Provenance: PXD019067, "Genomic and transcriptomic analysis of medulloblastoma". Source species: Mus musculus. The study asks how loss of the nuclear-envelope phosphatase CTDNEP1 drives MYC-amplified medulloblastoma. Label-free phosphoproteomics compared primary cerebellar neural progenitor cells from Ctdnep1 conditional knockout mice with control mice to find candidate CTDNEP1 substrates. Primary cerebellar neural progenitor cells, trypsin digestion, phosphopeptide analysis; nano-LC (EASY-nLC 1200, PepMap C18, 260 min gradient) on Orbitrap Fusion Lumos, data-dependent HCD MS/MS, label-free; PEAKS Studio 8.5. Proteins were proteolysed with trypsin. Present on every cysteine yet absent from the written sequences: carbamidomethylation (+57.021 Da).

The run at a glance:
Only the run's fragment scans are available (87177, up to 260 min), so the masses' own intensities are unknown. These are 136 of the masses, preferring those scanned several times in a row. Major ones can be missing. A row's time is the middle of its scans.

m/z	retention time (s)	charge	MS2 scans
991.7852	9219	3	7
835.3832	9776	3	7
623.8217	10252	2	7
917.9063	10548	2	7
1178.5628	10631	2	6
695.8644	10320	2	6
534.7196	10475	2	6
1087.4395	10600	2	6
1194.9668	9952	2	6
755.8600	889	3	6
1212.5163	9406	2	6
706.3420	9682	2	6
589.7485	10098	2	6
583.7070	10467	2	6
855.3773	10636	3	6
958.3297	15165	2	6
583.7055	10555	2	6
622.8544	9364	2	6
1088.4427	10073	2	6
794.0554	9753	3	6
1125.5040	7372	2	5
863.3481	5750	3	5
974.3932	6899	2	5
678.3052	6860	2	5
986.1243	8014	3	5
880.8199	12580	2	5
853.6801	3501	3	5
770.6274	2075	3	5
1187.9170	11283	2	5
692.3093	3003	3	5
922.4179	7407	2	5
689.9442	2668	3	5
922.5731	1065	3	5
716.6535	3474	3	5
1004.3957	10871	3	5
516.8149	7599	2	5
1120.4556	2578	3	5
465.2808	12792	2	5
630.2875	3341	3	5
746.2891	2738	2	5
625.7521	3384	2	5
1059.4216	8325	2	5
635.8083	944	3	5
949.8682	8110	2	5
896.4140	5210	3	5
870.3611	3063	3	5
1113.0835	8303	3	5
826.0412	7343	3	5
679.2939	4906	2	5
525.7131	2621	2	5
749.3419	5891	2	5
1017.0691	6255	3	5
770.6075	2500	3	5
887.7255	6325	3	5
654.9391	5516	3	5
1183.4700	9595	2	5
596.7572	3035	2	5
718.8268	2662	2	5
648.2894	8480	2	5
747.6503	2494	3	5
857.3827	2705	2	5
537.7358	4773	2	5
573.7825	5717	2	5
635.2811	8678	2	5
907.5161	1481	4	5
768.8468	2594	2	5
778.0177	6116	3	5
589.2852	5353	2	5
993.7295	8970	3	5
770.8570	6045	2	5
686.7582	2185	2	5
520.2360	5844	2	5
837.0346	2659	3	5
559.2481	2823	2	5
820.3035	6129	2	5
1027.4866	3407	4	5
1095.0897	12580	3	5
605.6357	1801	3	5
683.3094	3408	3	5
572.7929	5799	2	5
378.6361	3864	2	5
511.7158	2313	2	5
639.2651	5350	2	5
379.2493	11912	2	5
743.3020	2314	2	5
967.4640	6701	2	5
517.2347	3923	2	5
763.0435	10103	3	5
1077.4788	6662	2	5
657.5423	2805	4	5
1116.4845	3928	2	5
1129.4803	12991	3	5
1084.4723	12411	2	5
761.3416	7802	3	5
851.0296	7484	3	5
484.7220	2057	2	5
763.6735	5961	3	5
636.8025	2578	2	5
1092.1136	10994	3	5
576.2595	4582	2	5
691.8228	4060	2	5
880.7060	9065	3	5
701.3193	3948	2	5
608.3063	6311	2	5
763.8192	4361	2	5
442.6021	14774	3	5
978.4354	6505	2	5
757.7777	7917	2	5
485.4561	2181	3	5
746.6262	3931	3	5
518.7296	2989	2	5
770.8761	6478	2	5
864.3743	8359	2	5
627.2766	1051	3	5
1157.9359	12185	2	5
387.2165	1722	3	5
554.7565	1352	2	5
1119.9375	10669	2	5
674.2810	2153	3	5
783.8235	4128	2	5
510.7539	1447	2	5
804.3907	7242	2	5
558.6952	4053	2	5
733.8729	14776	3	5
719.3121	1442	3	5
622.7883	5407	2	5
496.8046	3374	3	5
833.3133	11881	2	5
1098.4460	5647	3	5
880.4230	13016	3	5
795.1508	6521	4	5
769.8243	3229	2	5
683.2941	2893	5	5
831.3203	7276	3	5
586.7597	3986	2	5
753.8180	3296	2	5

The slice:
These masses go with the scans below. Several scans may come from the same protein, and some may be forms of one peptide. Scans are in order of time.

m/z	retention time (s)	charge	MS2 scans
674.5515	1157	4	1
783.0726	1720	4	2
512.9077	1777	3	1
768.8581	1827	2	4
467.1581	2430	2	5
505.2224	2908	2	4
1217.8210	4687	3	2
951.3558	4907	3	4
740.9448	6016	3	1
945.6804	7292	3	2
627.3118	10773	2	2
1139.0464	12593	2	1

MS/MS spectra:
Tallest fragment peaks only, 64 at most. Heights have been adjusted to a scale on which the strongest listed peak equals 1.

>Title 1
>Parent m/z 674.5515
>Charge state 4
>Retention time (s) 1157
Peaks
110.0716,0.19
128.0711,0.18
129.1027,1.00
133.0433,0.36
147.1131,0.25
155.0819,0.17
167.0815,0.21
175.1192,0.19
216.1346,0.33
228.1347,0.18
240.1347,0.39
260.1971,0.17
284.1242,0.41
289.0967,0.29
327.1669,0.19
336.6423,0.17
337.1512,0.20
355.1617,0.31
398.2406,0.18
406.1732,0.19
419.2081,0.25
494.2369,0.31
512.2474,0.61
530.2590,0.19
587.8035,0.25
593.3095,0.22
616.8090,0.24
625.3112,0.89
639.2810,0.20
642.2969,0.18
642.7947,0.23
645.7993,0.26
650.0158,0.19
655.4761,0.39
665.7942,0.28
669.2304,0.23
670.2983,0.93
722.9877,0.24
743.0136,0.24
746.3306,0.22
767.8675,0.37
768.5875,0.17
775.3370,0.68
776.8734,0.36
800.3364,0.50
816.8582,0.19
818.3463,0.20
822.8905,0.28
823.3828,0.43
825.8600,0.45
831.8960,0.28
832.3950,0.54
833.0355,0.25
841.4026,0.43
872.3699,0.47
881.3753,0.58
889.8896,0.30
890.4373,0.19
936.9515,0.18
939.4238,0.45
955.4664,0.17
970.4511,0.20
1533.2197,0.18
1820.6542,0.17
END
Peptide call: QATASACQVQTGSDHKDTASHSS[Phospho]LK, probability 30%; QATASACQVQTGSDHKDTAS[Phospho]HSSLK, probability 20%; QATASACQVQTGSDHKDTASHS[Phospho]SLK, probability 20%; QATASACQVQTGSDHKDT[Phospho]ASHSSLK, probability 10%
The peaks do not settle the modification site.
Protein: ARF GTPase-activating protein GIT2 (Git2, Q9JLQ2)
Matched peaks, assuming the first: immonium H = 110.07, y1-H2O = 129.10, immonium C(cam) = 133.04, y1 = 147.11, y2 = 260.20, b3-NH3 = 284.12, b4-NH3 = 355.16, b6-H2O = 512.25, b6 = 530.26, y11^2 = 645.80, precursor-NH3^4 = 670.30, y20^3 = 746.33, y14^2 = 775.34, y15-H3PO4^2 = 776.87, b8-H2O = 800.34, y15-H2O^2 = 816.86, b8 = 818.35, y15^2 = 825.86, y16-NH3^2 = 881.38, y16^2 = 889.89, y17-H3PO4^2 = 890.44, y17^2 = 939.42

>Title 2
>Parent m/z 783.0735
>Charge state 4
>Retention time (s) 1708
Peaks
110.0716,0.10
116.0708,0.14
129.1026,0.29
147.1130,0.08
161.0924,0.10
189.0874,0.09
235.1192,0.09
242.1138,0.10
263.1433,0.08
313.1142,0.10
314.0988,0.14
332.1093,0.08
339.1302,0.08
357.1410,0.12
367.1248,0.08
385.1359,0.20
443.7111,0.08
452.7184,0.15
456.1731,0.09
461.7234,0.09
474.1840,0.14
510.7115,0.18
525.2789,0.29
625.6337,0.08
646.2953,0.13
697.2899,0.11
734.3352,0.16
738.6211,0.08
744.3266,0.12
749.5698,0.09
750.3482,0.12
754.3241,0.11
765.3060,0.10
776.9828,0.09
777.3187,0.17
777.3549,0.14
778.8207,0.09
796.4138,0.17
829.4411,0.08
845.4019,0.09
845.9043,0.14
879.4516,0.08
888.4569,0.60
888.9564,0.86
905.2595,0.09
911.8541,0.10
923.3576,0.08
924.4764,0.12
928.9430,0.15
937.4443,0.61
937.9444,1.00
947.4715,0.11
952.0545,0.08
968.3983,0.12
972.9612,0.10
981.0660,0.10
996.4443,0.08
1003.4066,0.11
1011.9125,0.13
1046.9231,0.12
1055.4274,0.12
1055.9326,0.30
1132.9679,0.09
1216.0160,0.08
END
Peptide call: STSEDCKDSSTETEHQLSSPGSSS[Phospho]PGHSK, probability 65%; STSEDCKDSSTETEHQLSSPGSS[Phospho]SPGHSK, probability 15%; STSEDCKDSSTETEHQLSSPGS[Phospho]SSPGHSK, probability 10%
The peaks do not settle the modification site.
Protein: Protein Jade-3 (Jade3, Q6IE82)
Matched peaks, assuming the first: immonium H = 110.07, y1-H2O = 129.10, y1 = 147.11, a2 = 161.09, b2 = 189.09, int(SPG) = 242.11, y5^2 = 263.14, int(SED-H2O) = 314.10, int(SED) = 332.11, y10-H3PO4^2 = 461.72, y10^2 = 510.71, y5 = 525.28, precursor-NH3^4 = 778.82, b16^2 = 911.85, y26^3 = 952.05, b17^2 = 968.40, y27^3 = 981.07, b18^2 = 1011.91, b19-NH3^2 = 1046.92, b19^2 = 1055.43, b19^2 isotope = 1055.93

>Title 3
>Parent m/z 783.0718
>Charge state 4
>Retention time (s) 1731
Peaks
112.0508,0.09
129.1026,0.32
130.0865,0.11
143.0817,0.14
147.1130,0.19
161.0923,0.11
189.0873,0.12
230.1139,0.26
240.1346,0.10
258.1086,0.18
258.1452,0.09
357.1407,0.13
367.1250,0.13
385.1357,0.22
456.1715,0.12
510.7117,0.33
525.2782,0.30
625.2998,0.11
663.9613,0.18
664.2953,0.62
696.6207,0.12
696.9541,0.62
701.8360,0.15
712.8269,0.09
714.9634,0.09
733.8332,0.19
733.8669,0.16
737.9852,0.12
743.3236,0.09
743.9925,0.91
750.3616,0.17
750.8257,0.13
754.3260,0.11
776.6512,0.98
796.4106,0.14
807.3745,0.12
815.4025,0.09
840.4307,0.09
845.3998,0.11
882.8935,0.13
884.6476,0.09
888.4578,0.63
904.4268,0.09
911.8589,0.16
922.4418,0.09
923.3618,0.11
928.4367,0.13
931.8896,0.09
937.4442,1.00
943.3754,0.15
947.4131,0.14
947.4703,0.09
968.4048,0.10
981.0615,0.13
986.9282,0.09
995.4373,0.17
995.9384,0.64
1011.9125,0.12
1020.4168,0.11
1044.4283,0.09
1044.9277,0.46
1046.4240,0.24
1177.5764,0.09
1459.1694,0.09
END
Peptide call: STSEDCKDSSTETEHQLSSPGSSS[Phospho]PGHSK, probability 60%; STSEDCKDSSTETEHQLSSPGSS[Phospho]SPGHSK, probability 15%; STSEDCKDSSTETEHQLSSPGS[Phospho]SSPGHSK, probability 10%
The peaks do not settle the modification site.
Protein: Protein Jade-3 (Jade3, Q6IE82)
Matched peaks, assuming the first: y1-H2O = 129.10, y1-NH3 = 130.09, y1 = 147.11, a2 = 161.09, b2 = 189.09, b3-H2O = 258.11, y10^2 = 510.71, y5 = 525.28, b16^2 = 911.86, y10-H3PO4 = 922.44, y9 = 923.36, b17^2 = 968.40, y27^3 = 981.06, b18^2 = 1011.91, y10 = 1020.42, b19-H2O^2 = 1046.42

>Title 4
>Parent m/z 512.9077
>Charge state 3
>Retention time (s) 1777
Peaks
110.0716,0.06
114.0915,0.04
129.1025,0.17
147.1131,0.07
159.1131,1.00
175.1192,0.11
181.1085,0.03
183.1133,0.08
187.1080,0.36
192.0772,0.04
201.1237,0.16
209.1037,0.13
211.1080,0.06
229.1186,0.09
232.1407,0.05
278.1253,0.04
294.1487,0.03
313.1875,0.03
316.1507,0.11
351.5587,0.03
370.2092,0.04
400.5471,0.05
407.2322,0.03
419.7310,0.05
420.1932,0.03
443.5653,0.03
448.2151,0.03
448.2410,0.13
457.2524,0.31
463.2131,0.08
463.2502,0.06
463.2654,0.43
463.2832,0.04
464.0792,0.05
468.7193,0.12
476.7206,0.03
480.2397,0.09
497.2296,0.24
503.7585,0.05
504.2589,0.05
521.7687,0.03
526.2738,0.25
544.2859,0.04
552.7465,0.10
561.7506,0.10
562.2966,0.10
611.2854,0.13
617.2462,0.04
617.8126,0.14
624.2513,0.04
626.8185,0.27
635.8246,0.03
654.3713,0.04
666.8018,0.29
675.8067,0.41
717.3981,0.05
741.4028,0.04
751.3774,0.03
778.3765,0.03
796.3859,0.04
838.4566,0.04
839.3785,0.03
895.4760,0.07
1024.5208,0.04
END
Peptide call: SVEVEGPSKS[Phospho]PQGR, probability 98%
Protein: ORC ubiquitin ligase 1 (Obi1, Q8K2Y0)
Matched peaks: a2 = 159.11, y1 = 175.12, b2 = 187.11, int(VE-CO) = 201.12, int(VE-H2O) = 211.11, int(VE) = 229.12, y2 = 232.14, int(PSK) = 313.19, b3 = 316.15, int(GPSK) = 370.21, y8-H3PO4^2 = 419.73, y7^2 = 420.19, y9-H3PO4^2 = 448.24, y4 = 457.25, y8^2 = 468.72, y9^2 = 497.23, y5-H3PO4 = 526.27, y10-H2O^2 = 552.75, y10^2 = 561.75, y11-H3PO4^2 = 562.30, y11^2 = 611.29, y5 = 624.25, y12-H3PO4^2 = 626.82, y6-H3PO4 = 654.37, y12-H2O^2 = 666.80, y12^2 = 675.81, y7-H3PO4 = 741.40, y8-H3PO4 = 838.46, y7 = 839.38, y9-H3PO4 = 895.48, y10-H3PO4 = 1024.52

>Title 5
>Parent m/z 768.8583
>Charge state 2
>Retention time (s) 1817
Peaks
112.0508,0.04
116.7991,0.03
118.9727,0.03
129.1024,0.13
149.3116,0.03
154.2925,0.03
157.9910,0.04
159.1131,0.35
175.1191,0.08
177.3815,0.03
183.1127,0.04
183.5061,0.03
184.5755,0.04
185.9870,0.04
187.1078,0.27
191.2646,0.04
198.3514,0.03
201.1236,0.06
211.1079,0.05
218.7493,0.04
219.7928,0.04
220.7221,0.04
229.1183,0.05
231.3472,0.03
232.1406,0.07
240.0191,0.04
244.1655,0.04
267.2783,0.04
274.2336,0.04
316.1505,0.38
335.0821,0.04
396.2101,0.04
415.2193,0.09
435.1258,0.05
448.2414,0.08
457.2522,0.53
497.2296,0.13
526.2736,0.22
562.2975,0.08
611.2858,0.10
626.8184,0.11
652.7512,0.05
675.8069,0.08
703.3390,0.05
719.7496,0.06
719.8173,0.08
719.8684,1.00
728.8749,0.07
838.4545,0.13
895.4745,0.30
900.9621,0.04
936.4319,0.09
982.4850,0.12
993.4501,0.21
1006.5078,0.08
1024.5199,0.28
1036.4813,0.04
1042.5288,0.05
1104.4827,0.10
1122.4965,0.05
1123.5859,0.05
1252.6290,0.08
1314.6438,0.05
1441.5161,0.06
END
Same neutral mass as scan 4, in a different charge state. Recurring here: that scan's b2, b3, y1, y2, y4, y9^2, y11^2 and y12^2.
Peptide call: SVEVEGPSKS[Phospho]PQGR, probability 98%
Protein: ORC ubiquitin ligase 1 (Obi1, Q8K2Y0)
Matched peaks: a2 = 159.11, y1 = 175.12, b2 = 187.11, int(VE-CO) = 201.12, int(VE-H2O) = 211.11, int(VE) = 229.12, y2 = 232.14, b3 = 316.15, b4 = 415.22, y9-H3PO4^2 = 448.24, y4 = 457.25, y9^2 = 497.23, y5-H3PO4 = 526.27, y11-H3PO4^2 = 562.30, y11^2 = 611.29, y12-H3PO4^2 = 626.82, y12^2 = 675.81, precursor-H3PO4^2 = 719.87, y8-H3PO4 = 838.45, y9-H3PO4 = 895.47, y8 = 936.43, b10-H3PO4 = 982.49, y9 = 993.45, y10-H3PO4 = 1024.52, y10-H2O = 1104.48, y10 = 1122.50, y11-H3PO4 = 1123.59, y12-H3PO4 = 1252.63

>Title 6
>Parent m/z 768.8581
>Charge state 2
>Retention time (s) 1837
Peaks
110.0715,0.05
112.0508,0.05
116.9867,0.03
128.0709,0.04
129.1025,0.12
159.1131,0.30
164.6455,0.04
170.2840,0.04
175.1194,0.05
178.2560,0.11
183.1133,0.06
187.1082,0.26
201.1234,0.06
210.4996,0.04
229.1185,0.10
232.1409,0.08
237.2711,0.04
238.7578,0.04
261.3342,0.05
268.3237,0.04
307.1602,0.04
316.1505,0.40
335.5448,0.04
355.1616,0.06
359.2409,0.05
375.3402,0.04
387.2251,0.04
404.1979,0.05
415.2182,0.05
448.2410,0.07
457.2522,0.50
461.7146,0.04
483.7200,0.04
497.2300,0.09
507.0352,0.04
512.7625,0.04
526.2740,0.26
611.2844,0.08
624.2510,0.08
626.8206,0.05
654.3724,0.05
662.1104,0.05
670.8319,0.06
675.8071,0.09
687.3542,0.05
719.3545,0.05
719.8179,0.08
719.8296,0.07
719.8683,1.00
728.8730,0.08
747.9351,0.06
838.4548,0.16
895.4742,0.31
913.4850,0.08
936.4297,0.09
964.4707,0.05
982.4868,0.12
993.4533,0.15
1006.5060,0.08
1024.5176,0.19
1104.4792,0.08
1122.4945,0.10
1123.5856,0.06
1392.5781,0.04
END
The same neutral mass as scan 4, in a different charge state. Shared peaks include that scan's b3, y1, y2, y4, y5, y9^2, y11^2 and y12^2.
Peptide call: SVEVEGPSKS[Phospho]PQGR, probability 99%
Protein: ORC ubiquitin ligase 1 (Obi1, Q8K2Y0)
Matched peaks: a2 = 159.11, y1 = 175.12, b2 = 187.11, int(VE-CO) = 201.12, int(VE) = 229.12, y2 = 232.14, b3 = 316.15, a4 = 387.23, b4 = 415.22, y9-H3PO4^2 = 448.24, y4 = 457.25, y9^2 = 497.23, y10-H3PO4^2 = 512.76, y5-H3PO4 = 526.27, y11^2 = 611.28, y5 = 624.25, y12-H3PO4^2 = 626.82, y6-H3PO4 = 654.37, y12^2 = 675.81, precursor-H3PO4^2 = 719.87, y8-H3PO4 = 838.45, y9-H3PO4 = 895.47, y8 = 936.43, b10-H3PO4 = 982.49, y9 = 993.45, y10-H3PO4 = 1024.52, y10-H2O = 1104.48, y10 = 1122.49, y11-H3PO4 = 1123.59

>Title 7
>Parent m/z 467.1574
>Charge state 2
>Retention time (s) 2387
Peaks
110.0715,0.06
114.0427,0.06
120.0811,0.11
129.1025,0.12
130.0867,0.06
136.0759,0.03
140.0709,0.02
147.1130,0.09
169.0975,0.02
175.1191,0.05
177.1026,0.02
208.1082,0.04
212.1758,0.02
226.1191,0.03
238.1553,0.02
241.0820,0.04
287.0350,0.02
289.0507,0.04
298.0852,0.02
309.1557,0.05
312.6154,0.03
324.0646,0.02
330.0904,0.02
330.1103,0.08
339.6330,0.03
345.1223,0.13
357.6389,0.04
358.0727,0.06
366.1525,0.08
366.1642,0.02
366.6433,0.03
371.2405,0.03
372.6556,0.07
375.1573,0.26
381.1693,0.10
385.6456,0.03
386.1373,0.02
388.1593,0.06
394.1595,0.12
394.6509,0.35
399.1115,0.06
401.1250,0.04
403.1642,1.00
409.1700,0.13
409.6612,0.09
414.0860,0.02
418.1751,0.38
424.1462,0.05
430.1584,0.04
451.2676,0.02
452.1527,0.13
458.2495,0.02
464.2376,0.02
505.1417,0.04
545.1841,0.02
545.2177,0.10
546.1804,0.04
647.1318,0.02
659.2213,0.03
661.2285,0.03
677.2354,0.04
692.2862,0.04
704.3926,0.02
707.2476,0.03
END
Peptide call: not identified

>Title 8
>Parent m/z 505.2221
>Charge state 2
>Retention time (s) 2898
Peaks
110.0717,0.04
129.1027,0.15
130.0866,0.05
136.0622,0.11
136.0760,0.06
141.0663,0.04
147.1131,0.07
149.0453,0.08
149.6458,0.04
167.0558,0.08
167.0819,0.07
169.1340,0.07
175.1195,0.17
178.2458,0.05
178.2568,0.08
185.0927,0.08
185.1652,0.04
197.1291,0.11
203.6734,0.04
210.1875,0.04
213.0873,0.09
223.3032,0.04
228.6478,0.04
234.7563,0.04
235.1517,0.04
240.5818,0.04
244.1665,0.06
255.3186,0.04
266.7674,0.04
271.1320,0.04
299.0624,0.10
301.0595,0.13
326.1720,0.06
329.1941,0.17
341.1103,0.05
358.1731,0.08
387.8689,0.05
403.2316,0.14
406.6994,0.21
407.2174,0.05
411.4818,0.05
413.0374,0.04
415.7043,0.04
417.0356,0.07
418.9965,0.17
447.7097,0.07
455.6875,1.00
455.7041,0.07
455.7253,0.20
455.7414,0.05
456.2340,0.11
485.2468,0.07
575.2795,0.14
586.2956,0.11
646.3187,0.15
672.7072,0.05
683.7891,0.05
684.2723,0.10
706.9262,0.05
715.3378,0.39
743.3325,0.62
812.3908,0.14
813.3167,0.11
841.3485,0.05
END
Peptide call: VPS[Phospho]AGDVER, probability 99%
Protein: Mitochondrial import receptor subunit TOM34 (Tomm34, Q9CYG7)
Matched peaks: a2 = 169.13, y1 = 175.12, b2 = 197.13, y7-H3PO4^2 = 358.17, y3 = 403.23, y8-H3PO4^2 = 406.70, y8^2 = 455.69, precursor-H3PO4^2 = 456.23, y5 = 575.28, y6 = 646.32, y7-H3PO4 = 715.34, y8-H3PO4 = 812.39, y7 = 813.32

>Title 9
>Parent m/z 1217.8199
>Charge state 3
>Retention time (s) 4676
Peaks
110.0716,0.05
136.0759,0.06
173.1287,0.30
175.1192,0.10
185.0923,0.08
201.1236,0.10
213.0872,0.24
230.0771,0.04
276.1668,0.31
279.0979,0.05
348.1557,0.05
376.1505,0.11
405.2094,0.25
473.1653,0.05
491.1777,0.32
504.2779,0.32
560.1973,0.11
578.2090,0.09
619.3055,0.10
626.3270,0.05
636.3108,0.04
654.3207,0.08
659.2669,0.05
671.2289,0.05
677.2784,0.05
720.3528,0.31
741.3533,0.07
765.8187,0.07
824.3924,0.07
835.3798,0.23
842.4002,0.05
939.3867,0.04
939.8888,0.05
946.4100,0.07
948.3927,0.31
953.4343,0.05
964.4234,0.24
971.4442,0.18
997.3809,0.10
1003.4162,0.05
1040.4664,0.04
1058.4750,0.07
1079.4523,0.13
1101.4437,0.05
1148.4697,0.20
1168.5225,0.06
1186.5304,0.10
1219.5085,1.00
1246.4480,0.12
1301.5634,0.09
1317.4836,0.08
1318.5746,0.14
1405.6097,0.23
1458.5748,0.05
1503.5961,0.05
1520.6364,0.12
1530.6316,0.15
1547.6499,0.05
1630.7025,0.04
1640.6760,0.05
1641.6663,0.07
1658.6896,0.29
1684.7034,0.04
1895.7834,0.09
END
Peptide call: TVSTQHSTESQDNDQPDYDSVAS[Phospho]DEDTDVETR, probability 99%
Protein: ARF GTPase-activating protein GIT2 (Git2, Q9JLQ2)
Matched peaks: immonium H = 110.07, immonium Y = 136.08, a2 = 173.13, y1 = 175.12, int(PD-CO) = 185.09, b2 = 201.12, int(PD) = 213.09, int(DN) = 230.08, y2 = 276.17, int(DY) = 279.10, int(PDY) = 376.15, y3 = 405.21, int(QDND) = 473.17, int(PDYD) = 491.18, y4 = 504.28, int(PDYDS) = 578.21, y5 = 619.31, a6 = 626.33, b6-H2O = 636.31, b6 = 654.32, int(PDYDSV) = 677.28, y6 = 720.35, b7 = 741.35, b14^2 = 765.82, b8-H2O = 824.39, y7 = 835.38, b8 = 842.40, y8-H2O = 946.41, y17-H3PO4^2 = 948.39, b9-H2O = 953.43, y8 = 964.42, b9 = 971.44, y17^2 = 997.38, b10-H2O = 1040.47, b10 = 1058.48, y9 = 1079.45, y10-H3PO4 = 1148.47, b11-H2O = 1168.52, b11 = 1186.53, y11-H3PO4 = 1219.51, y10 = 1246.45, b12 = 1301.56, y11 = 1317.48, y12-H3PO4 = 1318.57, y13-H3PO4 = 1405.61, y13 = 1503.60, y14-H3PO4 = 1520.64, b14 = 1530.63, a15 = 1630.70, b15-H2O = 1640.68, b15-NH3 = 1641.67, b15 = 1658.69, y17-H3PO4 = 1895.78

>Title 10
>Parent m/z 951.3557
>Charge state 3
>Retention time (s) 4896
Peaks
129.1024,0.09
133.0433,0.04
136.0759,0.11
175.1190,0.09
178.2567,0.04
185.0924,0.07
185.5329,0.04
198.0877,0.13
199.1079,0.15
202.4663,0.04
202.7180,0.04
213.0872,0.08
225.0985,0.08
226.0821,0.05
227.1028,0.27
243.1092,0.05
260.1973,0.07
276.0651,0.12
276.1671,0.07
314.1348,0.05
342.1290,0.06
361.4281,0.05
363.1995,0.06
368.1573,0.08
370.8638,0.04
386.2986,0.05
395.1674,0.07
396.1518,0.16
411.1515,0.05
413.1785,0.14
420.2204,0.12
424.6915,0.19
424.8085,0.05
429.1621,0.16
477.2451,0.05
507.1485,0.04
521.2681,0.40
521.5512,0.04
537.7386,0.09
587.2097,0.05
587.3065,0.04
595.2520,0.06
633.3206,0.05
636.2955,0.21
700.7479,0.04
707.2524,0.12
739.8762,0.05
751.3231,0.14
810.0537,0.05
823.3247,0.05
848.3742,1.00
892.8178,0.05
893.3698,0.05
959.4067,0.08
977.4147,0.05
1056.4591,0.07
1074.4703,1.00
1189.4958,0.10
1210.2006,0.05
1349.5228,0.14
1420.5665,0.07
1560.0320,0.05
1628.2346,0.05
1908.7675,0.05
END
Peptide call: QNST[Phospho]PESDYDNTACDPEPDDTGSTR, probability 50%; QNS[Phospho]TPESDYDNTACDPEPDDTGSTR, probability 40%; QNSTPES[Phospho]DYDNTACDPEPDDTGSTR, probability 5%
The peaks do not settle the modification site.
Protein: ARF GTPase-activating protein GIT2 (Git2, Q9JLQ2)
Matched peaks, assuming the first: immonium C(cam) = 133.04, immonium Y = 136.08, y1 = 175.12, int(DP-CO) = 185.09, int(PE-CO) = 199.11, int(DP) = 213.09, b2-H2O = 225.10, b2-NH3 = 226.08, int(PE) = 227.10, b2 = 243.11, int(CD) = 276.07, y2 = 276.17, int(PES) = 314.13, int(DPE) = 342.13, y3 = 363.20, b4-H3PO4 = 413.18, y4 = 420.22, y8^2 = 424.69, int(PESD) = 429.16, y5 = 521.27, y10^2 = 537.74, y11^2 = 595.25, y6 = 636.30, int(PESDYD) = 707.25, y7 = 751.32, y8 = 848.37, y9-H2O = 959.41, y9 = 977.41, y10-H2O = 1056.46, y10 = 1074.47, y11 = 1189.50, y12 = 1349.52, y13 = 1420.57

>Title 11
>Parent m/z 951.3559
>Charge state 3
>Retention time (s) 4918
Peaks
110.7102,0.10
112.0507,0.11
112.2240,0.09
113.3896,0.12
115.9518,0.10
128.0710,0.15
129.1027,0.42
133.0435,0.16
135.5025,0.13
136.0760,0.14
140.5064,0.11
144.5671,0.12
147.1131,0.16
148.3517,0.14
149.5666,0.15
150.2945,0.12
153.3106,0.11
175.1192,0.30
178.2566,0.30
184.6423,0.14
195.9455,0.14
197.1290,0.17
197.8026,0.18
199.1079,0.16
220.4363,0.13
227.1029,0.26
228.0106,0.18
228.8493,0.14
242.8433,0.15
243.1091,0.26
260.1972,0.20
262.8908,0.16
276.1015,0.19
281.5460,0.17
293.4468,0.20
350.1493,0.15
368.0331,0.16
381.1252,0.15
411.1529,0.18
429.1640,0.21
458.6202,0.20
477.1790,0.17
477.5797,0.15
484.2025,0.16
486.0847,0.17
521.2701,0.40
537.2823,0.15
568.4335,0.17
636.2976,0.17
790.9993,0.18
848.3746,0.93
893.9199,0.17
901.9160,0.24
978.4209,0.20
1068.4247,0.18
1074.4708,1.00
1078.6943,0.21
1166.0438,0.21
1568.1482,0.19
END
Peptide call: QNST[Phospho]PESDYDNTACDPEPDDTGSTR, probability 40%; QNS[Phospho]TPESDYDNTACDPEPDDTGSTR, probability 25%; QNSTPESDY[Phospho]DNTACDPEPDDTGSTR, probability 10%; QNSTPES[Phospho]DYDNTACDPEPDDTGSTR, probability 5%
The peaks do not settle the modification site.
Protein: ARF GTPase-activating protein GIT2 (Git2, Q9JLQ2)
Matched peaks, assuming the first: immonium C(cam) = 133.04, immonium Y = 136.08, y1 = 175.12, b2 = 243.11, int(PESD) = 429.16, y5 = 521.27, y6 = 636.30, y8 = 848.37, y10 = 1074.47

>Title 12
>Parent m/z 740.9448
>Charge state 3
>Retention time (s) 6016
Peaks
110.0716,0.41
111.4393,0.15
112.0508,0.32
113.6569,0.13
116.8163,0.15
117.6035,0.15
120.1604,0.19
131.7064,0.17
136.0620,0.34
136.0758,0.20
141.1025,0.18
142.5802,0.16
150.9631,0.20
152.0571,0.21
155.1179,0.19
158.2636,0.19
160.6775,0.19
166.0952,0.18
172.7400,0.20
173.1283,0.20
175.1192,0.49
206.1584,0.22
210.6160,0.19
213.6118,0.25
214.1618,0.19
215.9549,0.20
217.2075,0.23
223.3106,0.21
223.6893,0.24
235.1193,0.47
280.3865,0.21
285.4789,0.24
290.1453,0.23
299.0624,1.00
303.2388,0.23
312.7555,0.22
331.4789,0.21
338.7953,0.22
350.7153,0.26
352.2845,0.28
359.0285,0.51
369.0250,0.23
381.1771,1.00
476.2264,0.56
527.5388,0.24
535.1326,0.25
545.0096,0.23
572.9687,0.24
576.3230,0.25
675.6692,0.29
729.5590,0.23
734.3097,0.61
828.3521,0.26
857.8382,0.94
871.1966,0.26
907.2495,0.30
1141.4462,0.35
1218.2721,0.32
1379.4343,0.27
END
Peptide call: [Gln->pyro-Glu]-QDS[Phospho]IPHHSDYDEEEWDR, probability 85%
Protein: Type II inositol 3,4-bisphosphate 4-phosphatase (Inpp4b, Q6P1Y8)
Matched peaks: immonium H = 110.07, immonium Y = 136.08, y1 = 175.12, y2 = 290.15, y3 = 476.23, y5 = 734.31, y13^2 = 857.84, y8 = 1141.45

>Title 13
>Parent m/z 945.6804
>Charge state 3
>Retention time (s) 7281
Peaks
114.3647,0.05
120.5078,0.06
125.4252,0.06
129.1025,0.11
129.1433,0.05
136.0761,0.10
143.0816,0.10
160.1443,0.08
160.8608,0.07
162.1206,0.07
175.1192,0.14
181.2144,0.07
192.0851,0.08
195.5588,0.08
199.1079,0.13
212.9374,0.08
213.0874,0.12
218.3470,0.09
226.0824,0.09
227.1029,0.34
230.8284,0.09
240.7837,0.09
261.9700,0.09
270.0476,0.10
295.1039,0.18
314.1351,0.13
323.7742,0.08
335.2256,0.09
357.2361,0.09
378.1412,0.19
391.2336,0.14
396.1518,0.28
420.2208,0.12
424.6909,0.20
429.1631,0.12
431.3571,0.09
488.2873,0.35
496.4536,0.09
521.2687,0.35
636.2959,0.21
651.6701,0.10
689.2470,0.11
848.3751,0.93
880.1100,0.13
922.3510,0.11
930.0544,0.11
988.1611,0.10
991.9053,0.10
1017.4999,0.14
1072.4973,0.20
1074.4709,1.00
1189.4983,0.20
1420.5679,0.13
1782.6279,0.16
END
Peptide call: [Gln->pyro-Glu]-QNS[Phospho]TPESDYDNTACDPEPDDTGSTR, probability 55%; [Gln->pyro-Glu]-QNST[Phospho]PESDYDNTACDPEPDDTGSTR, probability 20%; [Gln->pyro-Glu]-QNSTPESDY[Phospho]DNTACDPEPDDTGSTR, probability 10%
The peaks do not settle the modification site.
Protein: ARF GTPase-activating protein GIT2 (Git2, Q9JLQ2), if the peptide is right
Matched peaks, assuming the first: immonium Y = 136.08, y1 = 175.12, int(TP) = 199.11, int(DP) = 213.09, b2 = 226.08, int(PE) = 227.10, b3-H3PO4 = 295.10, int(PES) = 314.14, b4-H3PO4 = 396.15, y4 = 420.22, y8^2 = 424.69, int(PESD) = 429.16, y5 = 521.27, y6 = 636.30, y8 = 848.38, y10 = 1074.47, y11 = 1189.50, y13 = 1420.57

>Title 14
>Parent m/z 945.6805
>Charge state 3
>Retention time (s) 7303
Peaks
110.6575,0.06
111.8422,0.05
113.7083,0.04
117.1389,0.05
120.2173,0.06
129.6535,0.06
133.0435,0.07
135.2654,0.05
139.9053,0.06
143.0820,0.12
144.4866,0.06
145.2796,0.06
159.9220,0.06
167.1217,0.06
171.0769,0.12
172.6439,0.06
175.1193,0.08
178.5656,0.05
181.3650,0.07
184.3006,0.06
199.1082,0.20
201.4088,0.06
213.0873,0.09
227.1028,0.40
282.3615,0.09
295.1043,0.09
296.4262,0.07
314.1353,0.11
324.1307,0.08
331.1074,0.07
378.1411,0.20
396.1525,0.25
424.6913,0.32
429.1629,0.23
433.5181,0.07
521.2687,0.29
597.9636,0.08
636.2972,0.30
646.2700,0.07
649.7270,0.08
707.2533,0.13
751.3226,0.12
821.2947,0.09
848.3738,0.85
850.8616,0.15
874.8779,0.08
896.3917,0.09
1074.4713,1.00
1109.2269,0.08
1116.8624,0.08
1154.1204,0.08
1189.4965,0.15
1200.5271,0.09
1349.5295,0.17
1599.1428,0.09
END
Peptide call: [Gln->pyro-Glu]-QNS[Phospho]TPESDYDNTACDPEPDDTGSTR, probability 35%; [Gln->pyro-Glu]-QNST[Phospho]PESDYDNTACDPEPDDTGSTR, probability 30%; [Gln->pyro-Glu]-QNSTPESDY[Phospho]DNTACDPEPDDTGSTR, probability 15%; [Gln->pyro-Glu]-QNSTPES[Phospho]DYDNTACDPEPDDTGSTR, probability 5%
The peaks do not settle the modification site.
Protein: ARF GTPase-activating protein GIT2 (Git2, Q9JLQ2)
Matched peaks, assuming the first: immonium C(cam) = 133.04, y1 = 175.12, int(TP) = 199.11, int(DP) = 213.09, int(PE) = 227.10, b3-H3PO4 = 295.10, int(PES) = 314.14, b4-H3PO4 = 396.15, y8^2 = 424.69, int(PESD) = 429.16, y5 = 521.27, y6 = 636.30, int(PESDYD) = 707.25, y7 = 751.32, y8 = 848.37, y10 = 1074.47, y11 = 1189.50, y12 = 1349.53

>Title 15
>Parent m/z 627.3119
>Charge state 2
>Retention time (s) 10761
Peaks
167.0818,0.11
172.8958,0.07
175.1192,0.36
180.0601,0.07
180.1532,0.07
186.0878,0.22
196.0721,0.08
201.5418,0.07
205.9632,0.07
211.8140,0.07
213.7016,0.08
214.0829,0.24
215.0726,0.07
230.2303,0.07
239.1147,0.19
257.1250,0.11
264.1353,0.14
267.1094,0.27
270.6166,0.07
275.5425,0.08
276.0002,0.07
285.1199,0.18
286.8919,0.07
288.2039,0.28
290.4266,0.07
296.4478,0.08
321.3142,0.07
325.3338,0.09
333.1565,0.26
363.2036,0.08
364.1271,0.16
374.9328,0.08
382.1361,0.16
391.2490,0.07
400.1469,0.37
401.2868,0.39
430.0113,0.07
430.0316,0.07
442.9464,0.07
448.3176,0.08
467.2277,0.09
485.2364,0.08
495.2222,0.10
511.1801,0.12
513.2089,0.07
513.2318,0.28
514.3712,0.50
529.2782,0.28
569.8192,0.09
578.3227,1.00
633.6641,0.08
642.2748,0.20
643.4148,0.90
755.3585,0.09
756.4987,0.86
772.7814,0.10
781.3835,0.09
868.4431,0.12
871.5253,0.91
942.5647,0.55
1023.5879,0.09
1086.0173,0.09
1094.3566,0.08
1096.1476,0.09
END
Peptide call: GSS[Phospho]ADLELLLR, probability 50%; GS[Phospho]SADLELLLR, probability 45%
The peaks do not settle the modification site.
Protein: Solute carrier family 35 member C2 (Slc35c2, Q8VCX2)
Matched peaks, assuming the first: y1 = 175.12, b3-H3PO4 = 214.08, b4-H3PO4 = 285.12, y2 = 288.20, b5-H3PO4 = 400.15, y3 = 401.29, b6-H3PO4 = 513.23, y4 = 514.37, precursor-H3PO4^2 = 578.32, b7-H3PO4 = 642.27, y5 = 643.41, b8-H3PO4 = 755.36, y6 = 756.50, b9-H3PO4 = 868.44, y7 = 871.53, y8 = 942.56

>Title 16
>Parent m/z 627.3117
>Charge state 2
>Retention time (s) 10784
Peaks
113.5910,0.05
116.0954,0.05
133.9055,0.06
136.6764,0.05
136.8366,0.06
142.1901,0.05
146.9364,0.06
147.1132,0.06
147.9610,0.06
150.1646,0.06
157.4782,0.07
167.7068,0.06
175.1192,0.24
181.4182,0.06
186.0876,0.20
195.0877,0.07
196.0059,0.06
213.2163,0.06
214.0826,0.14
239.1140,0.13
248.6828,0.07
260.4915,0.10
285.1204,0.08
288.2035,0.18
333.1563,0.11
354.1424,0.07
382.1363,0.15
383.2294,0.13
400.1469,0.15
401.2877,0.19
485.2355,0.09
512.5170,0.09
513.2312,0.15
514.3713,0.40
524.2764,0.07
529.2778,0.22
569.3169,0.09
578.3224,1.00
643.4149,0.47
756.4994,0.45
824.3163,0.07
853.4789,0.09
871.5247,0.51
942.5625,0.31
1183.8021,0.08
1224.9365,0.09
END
Peptide call: GS[Phospho]SADLELLLR, probability 50%; GSS[Phospho]ADLELLLR, probability 50%
The peaks do not settle the modification site.
Protein: Solute carrier family 35 member C2 (Slc35c2, Q8VCX2)
Matched peaks, assuming the first: y1 = 175.12, b3-H3PO4 = 214.08, b4-H3PO4 = 285.12, y2 = 288.20, b5-H3PO4 = 400.15, y3 = 401.29, b6-H3PO4 = 513.23, y4 = 514.37, precursor-H3PO4^2 = 578.32, y5 = 643.41, y6 = 756.50, y7 = 871.52, y8 = 942.56

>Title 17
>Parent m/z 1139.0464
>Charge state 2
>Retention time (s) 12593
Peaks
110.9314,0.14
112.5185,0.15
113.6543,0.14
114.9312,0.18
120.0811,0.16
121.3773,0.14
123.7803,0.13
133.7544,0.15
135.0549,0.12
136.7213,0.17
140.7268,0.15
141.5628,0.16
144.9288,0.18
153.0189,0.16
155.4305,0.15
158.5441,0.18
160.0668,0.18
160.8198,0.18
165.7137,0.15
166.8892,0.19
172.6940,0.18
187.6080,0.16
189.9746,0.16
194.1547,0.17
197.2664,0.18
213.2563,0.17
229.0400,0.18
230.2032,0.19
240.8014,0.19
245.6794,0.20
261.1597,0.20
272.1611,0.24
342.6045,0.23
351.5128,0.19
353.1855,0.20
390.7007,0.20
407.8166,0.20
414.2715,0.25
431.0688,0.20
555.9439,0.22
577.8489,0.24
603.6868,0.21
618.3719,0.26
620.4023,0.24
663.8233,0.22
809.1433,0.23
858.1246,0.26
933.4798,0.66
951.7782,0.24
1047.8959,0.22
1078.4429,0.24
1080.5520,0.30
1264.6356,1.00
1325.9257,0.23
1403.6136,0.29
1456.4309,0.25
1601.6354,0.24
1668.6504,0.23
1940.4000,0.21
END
Peptide call: SALVTSSS[Phospho]SLPSFPSTLSWSR, probability 15%; SALVTSSSS[Phospho]LPSFPSTLSWSR, probability 15%; SALVTSS[Phospho]SSLPSFPSTLSWSR, probability 15%; SALVTS[Phospho]SSSLPSFPSTLSWSR, probability 10%
The peaks do not settle the modification site.
Protein: ARF GTPase-activating protein GIT2 (Git2, Q9JLQ2), if the peptide is right
Matched peaks, assuming the first: immonium F = 120.08, b3 = 272.16, y8 = 933.48, y9 = 1080.55, y11 = 1264.64

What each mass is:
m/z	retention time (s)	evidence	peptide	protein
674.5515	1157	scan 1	QATASACQVQTGSDHKDTASHSS[Phospho]LK (site uncertain)	Git2
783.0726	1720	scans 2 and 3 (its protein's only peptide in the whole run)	STSEDCKDSSTETEHQLSSPGSSS[Phospho]PGHSK (site uncertain)	Jade3 (rests on one peptide)
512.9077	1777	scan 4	SVEVEGPSKS[Phospho]PQGR	Obi1
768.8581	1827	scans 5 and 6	SVEVEGPSKS[Phospho]PQGR	Obi1
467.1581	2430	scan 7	unassigned	-
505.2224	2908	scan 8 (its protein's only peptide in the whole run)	VPS[Phospho]AGDVER	Tomm34 (rests on one peptide)
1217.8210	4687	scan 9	TVSTQHSTESQDNDQPDYDSVAS[Phospho]DEDTDVETR	Git2
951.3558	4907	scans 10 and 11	QNST[Phospho]PESDYDNTACDPEPDDTGSTR (site uncertain)	Git2
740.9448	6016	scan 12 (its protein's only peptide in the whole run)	[Gln->pyro-Glu]-QDS[Phospho]IPHHSDYDEEEWDR	Inpp4b (rests on one peptide)
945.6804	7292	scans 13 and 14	[Gln->pyro-Glu]-QNS[Phospho]TPESDYDNTACDPEPDDTGSTR (uncertain)	Git2, if the peptide is right
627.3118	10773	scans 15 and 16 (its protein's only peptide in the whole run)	GSS[Phospho]ADLELLLR (site uncertain)	Slc35c2 (rests on one peptide)
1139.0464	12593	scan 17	SALVTSSS[Phospho]SLPSFPSTLSWSR (only a guess)	Git2, if the peptide is right

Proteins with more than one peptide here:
- Scans 1, 9, 10, 11 and 14: 3 peptides of ARF GTPase-activating protein GIT2 (Git2, Q9JLQ2). These scans cover residues 374-405, 427-451 and 533-557 of its 708 residues. Scans 13 and 17 may belong here too.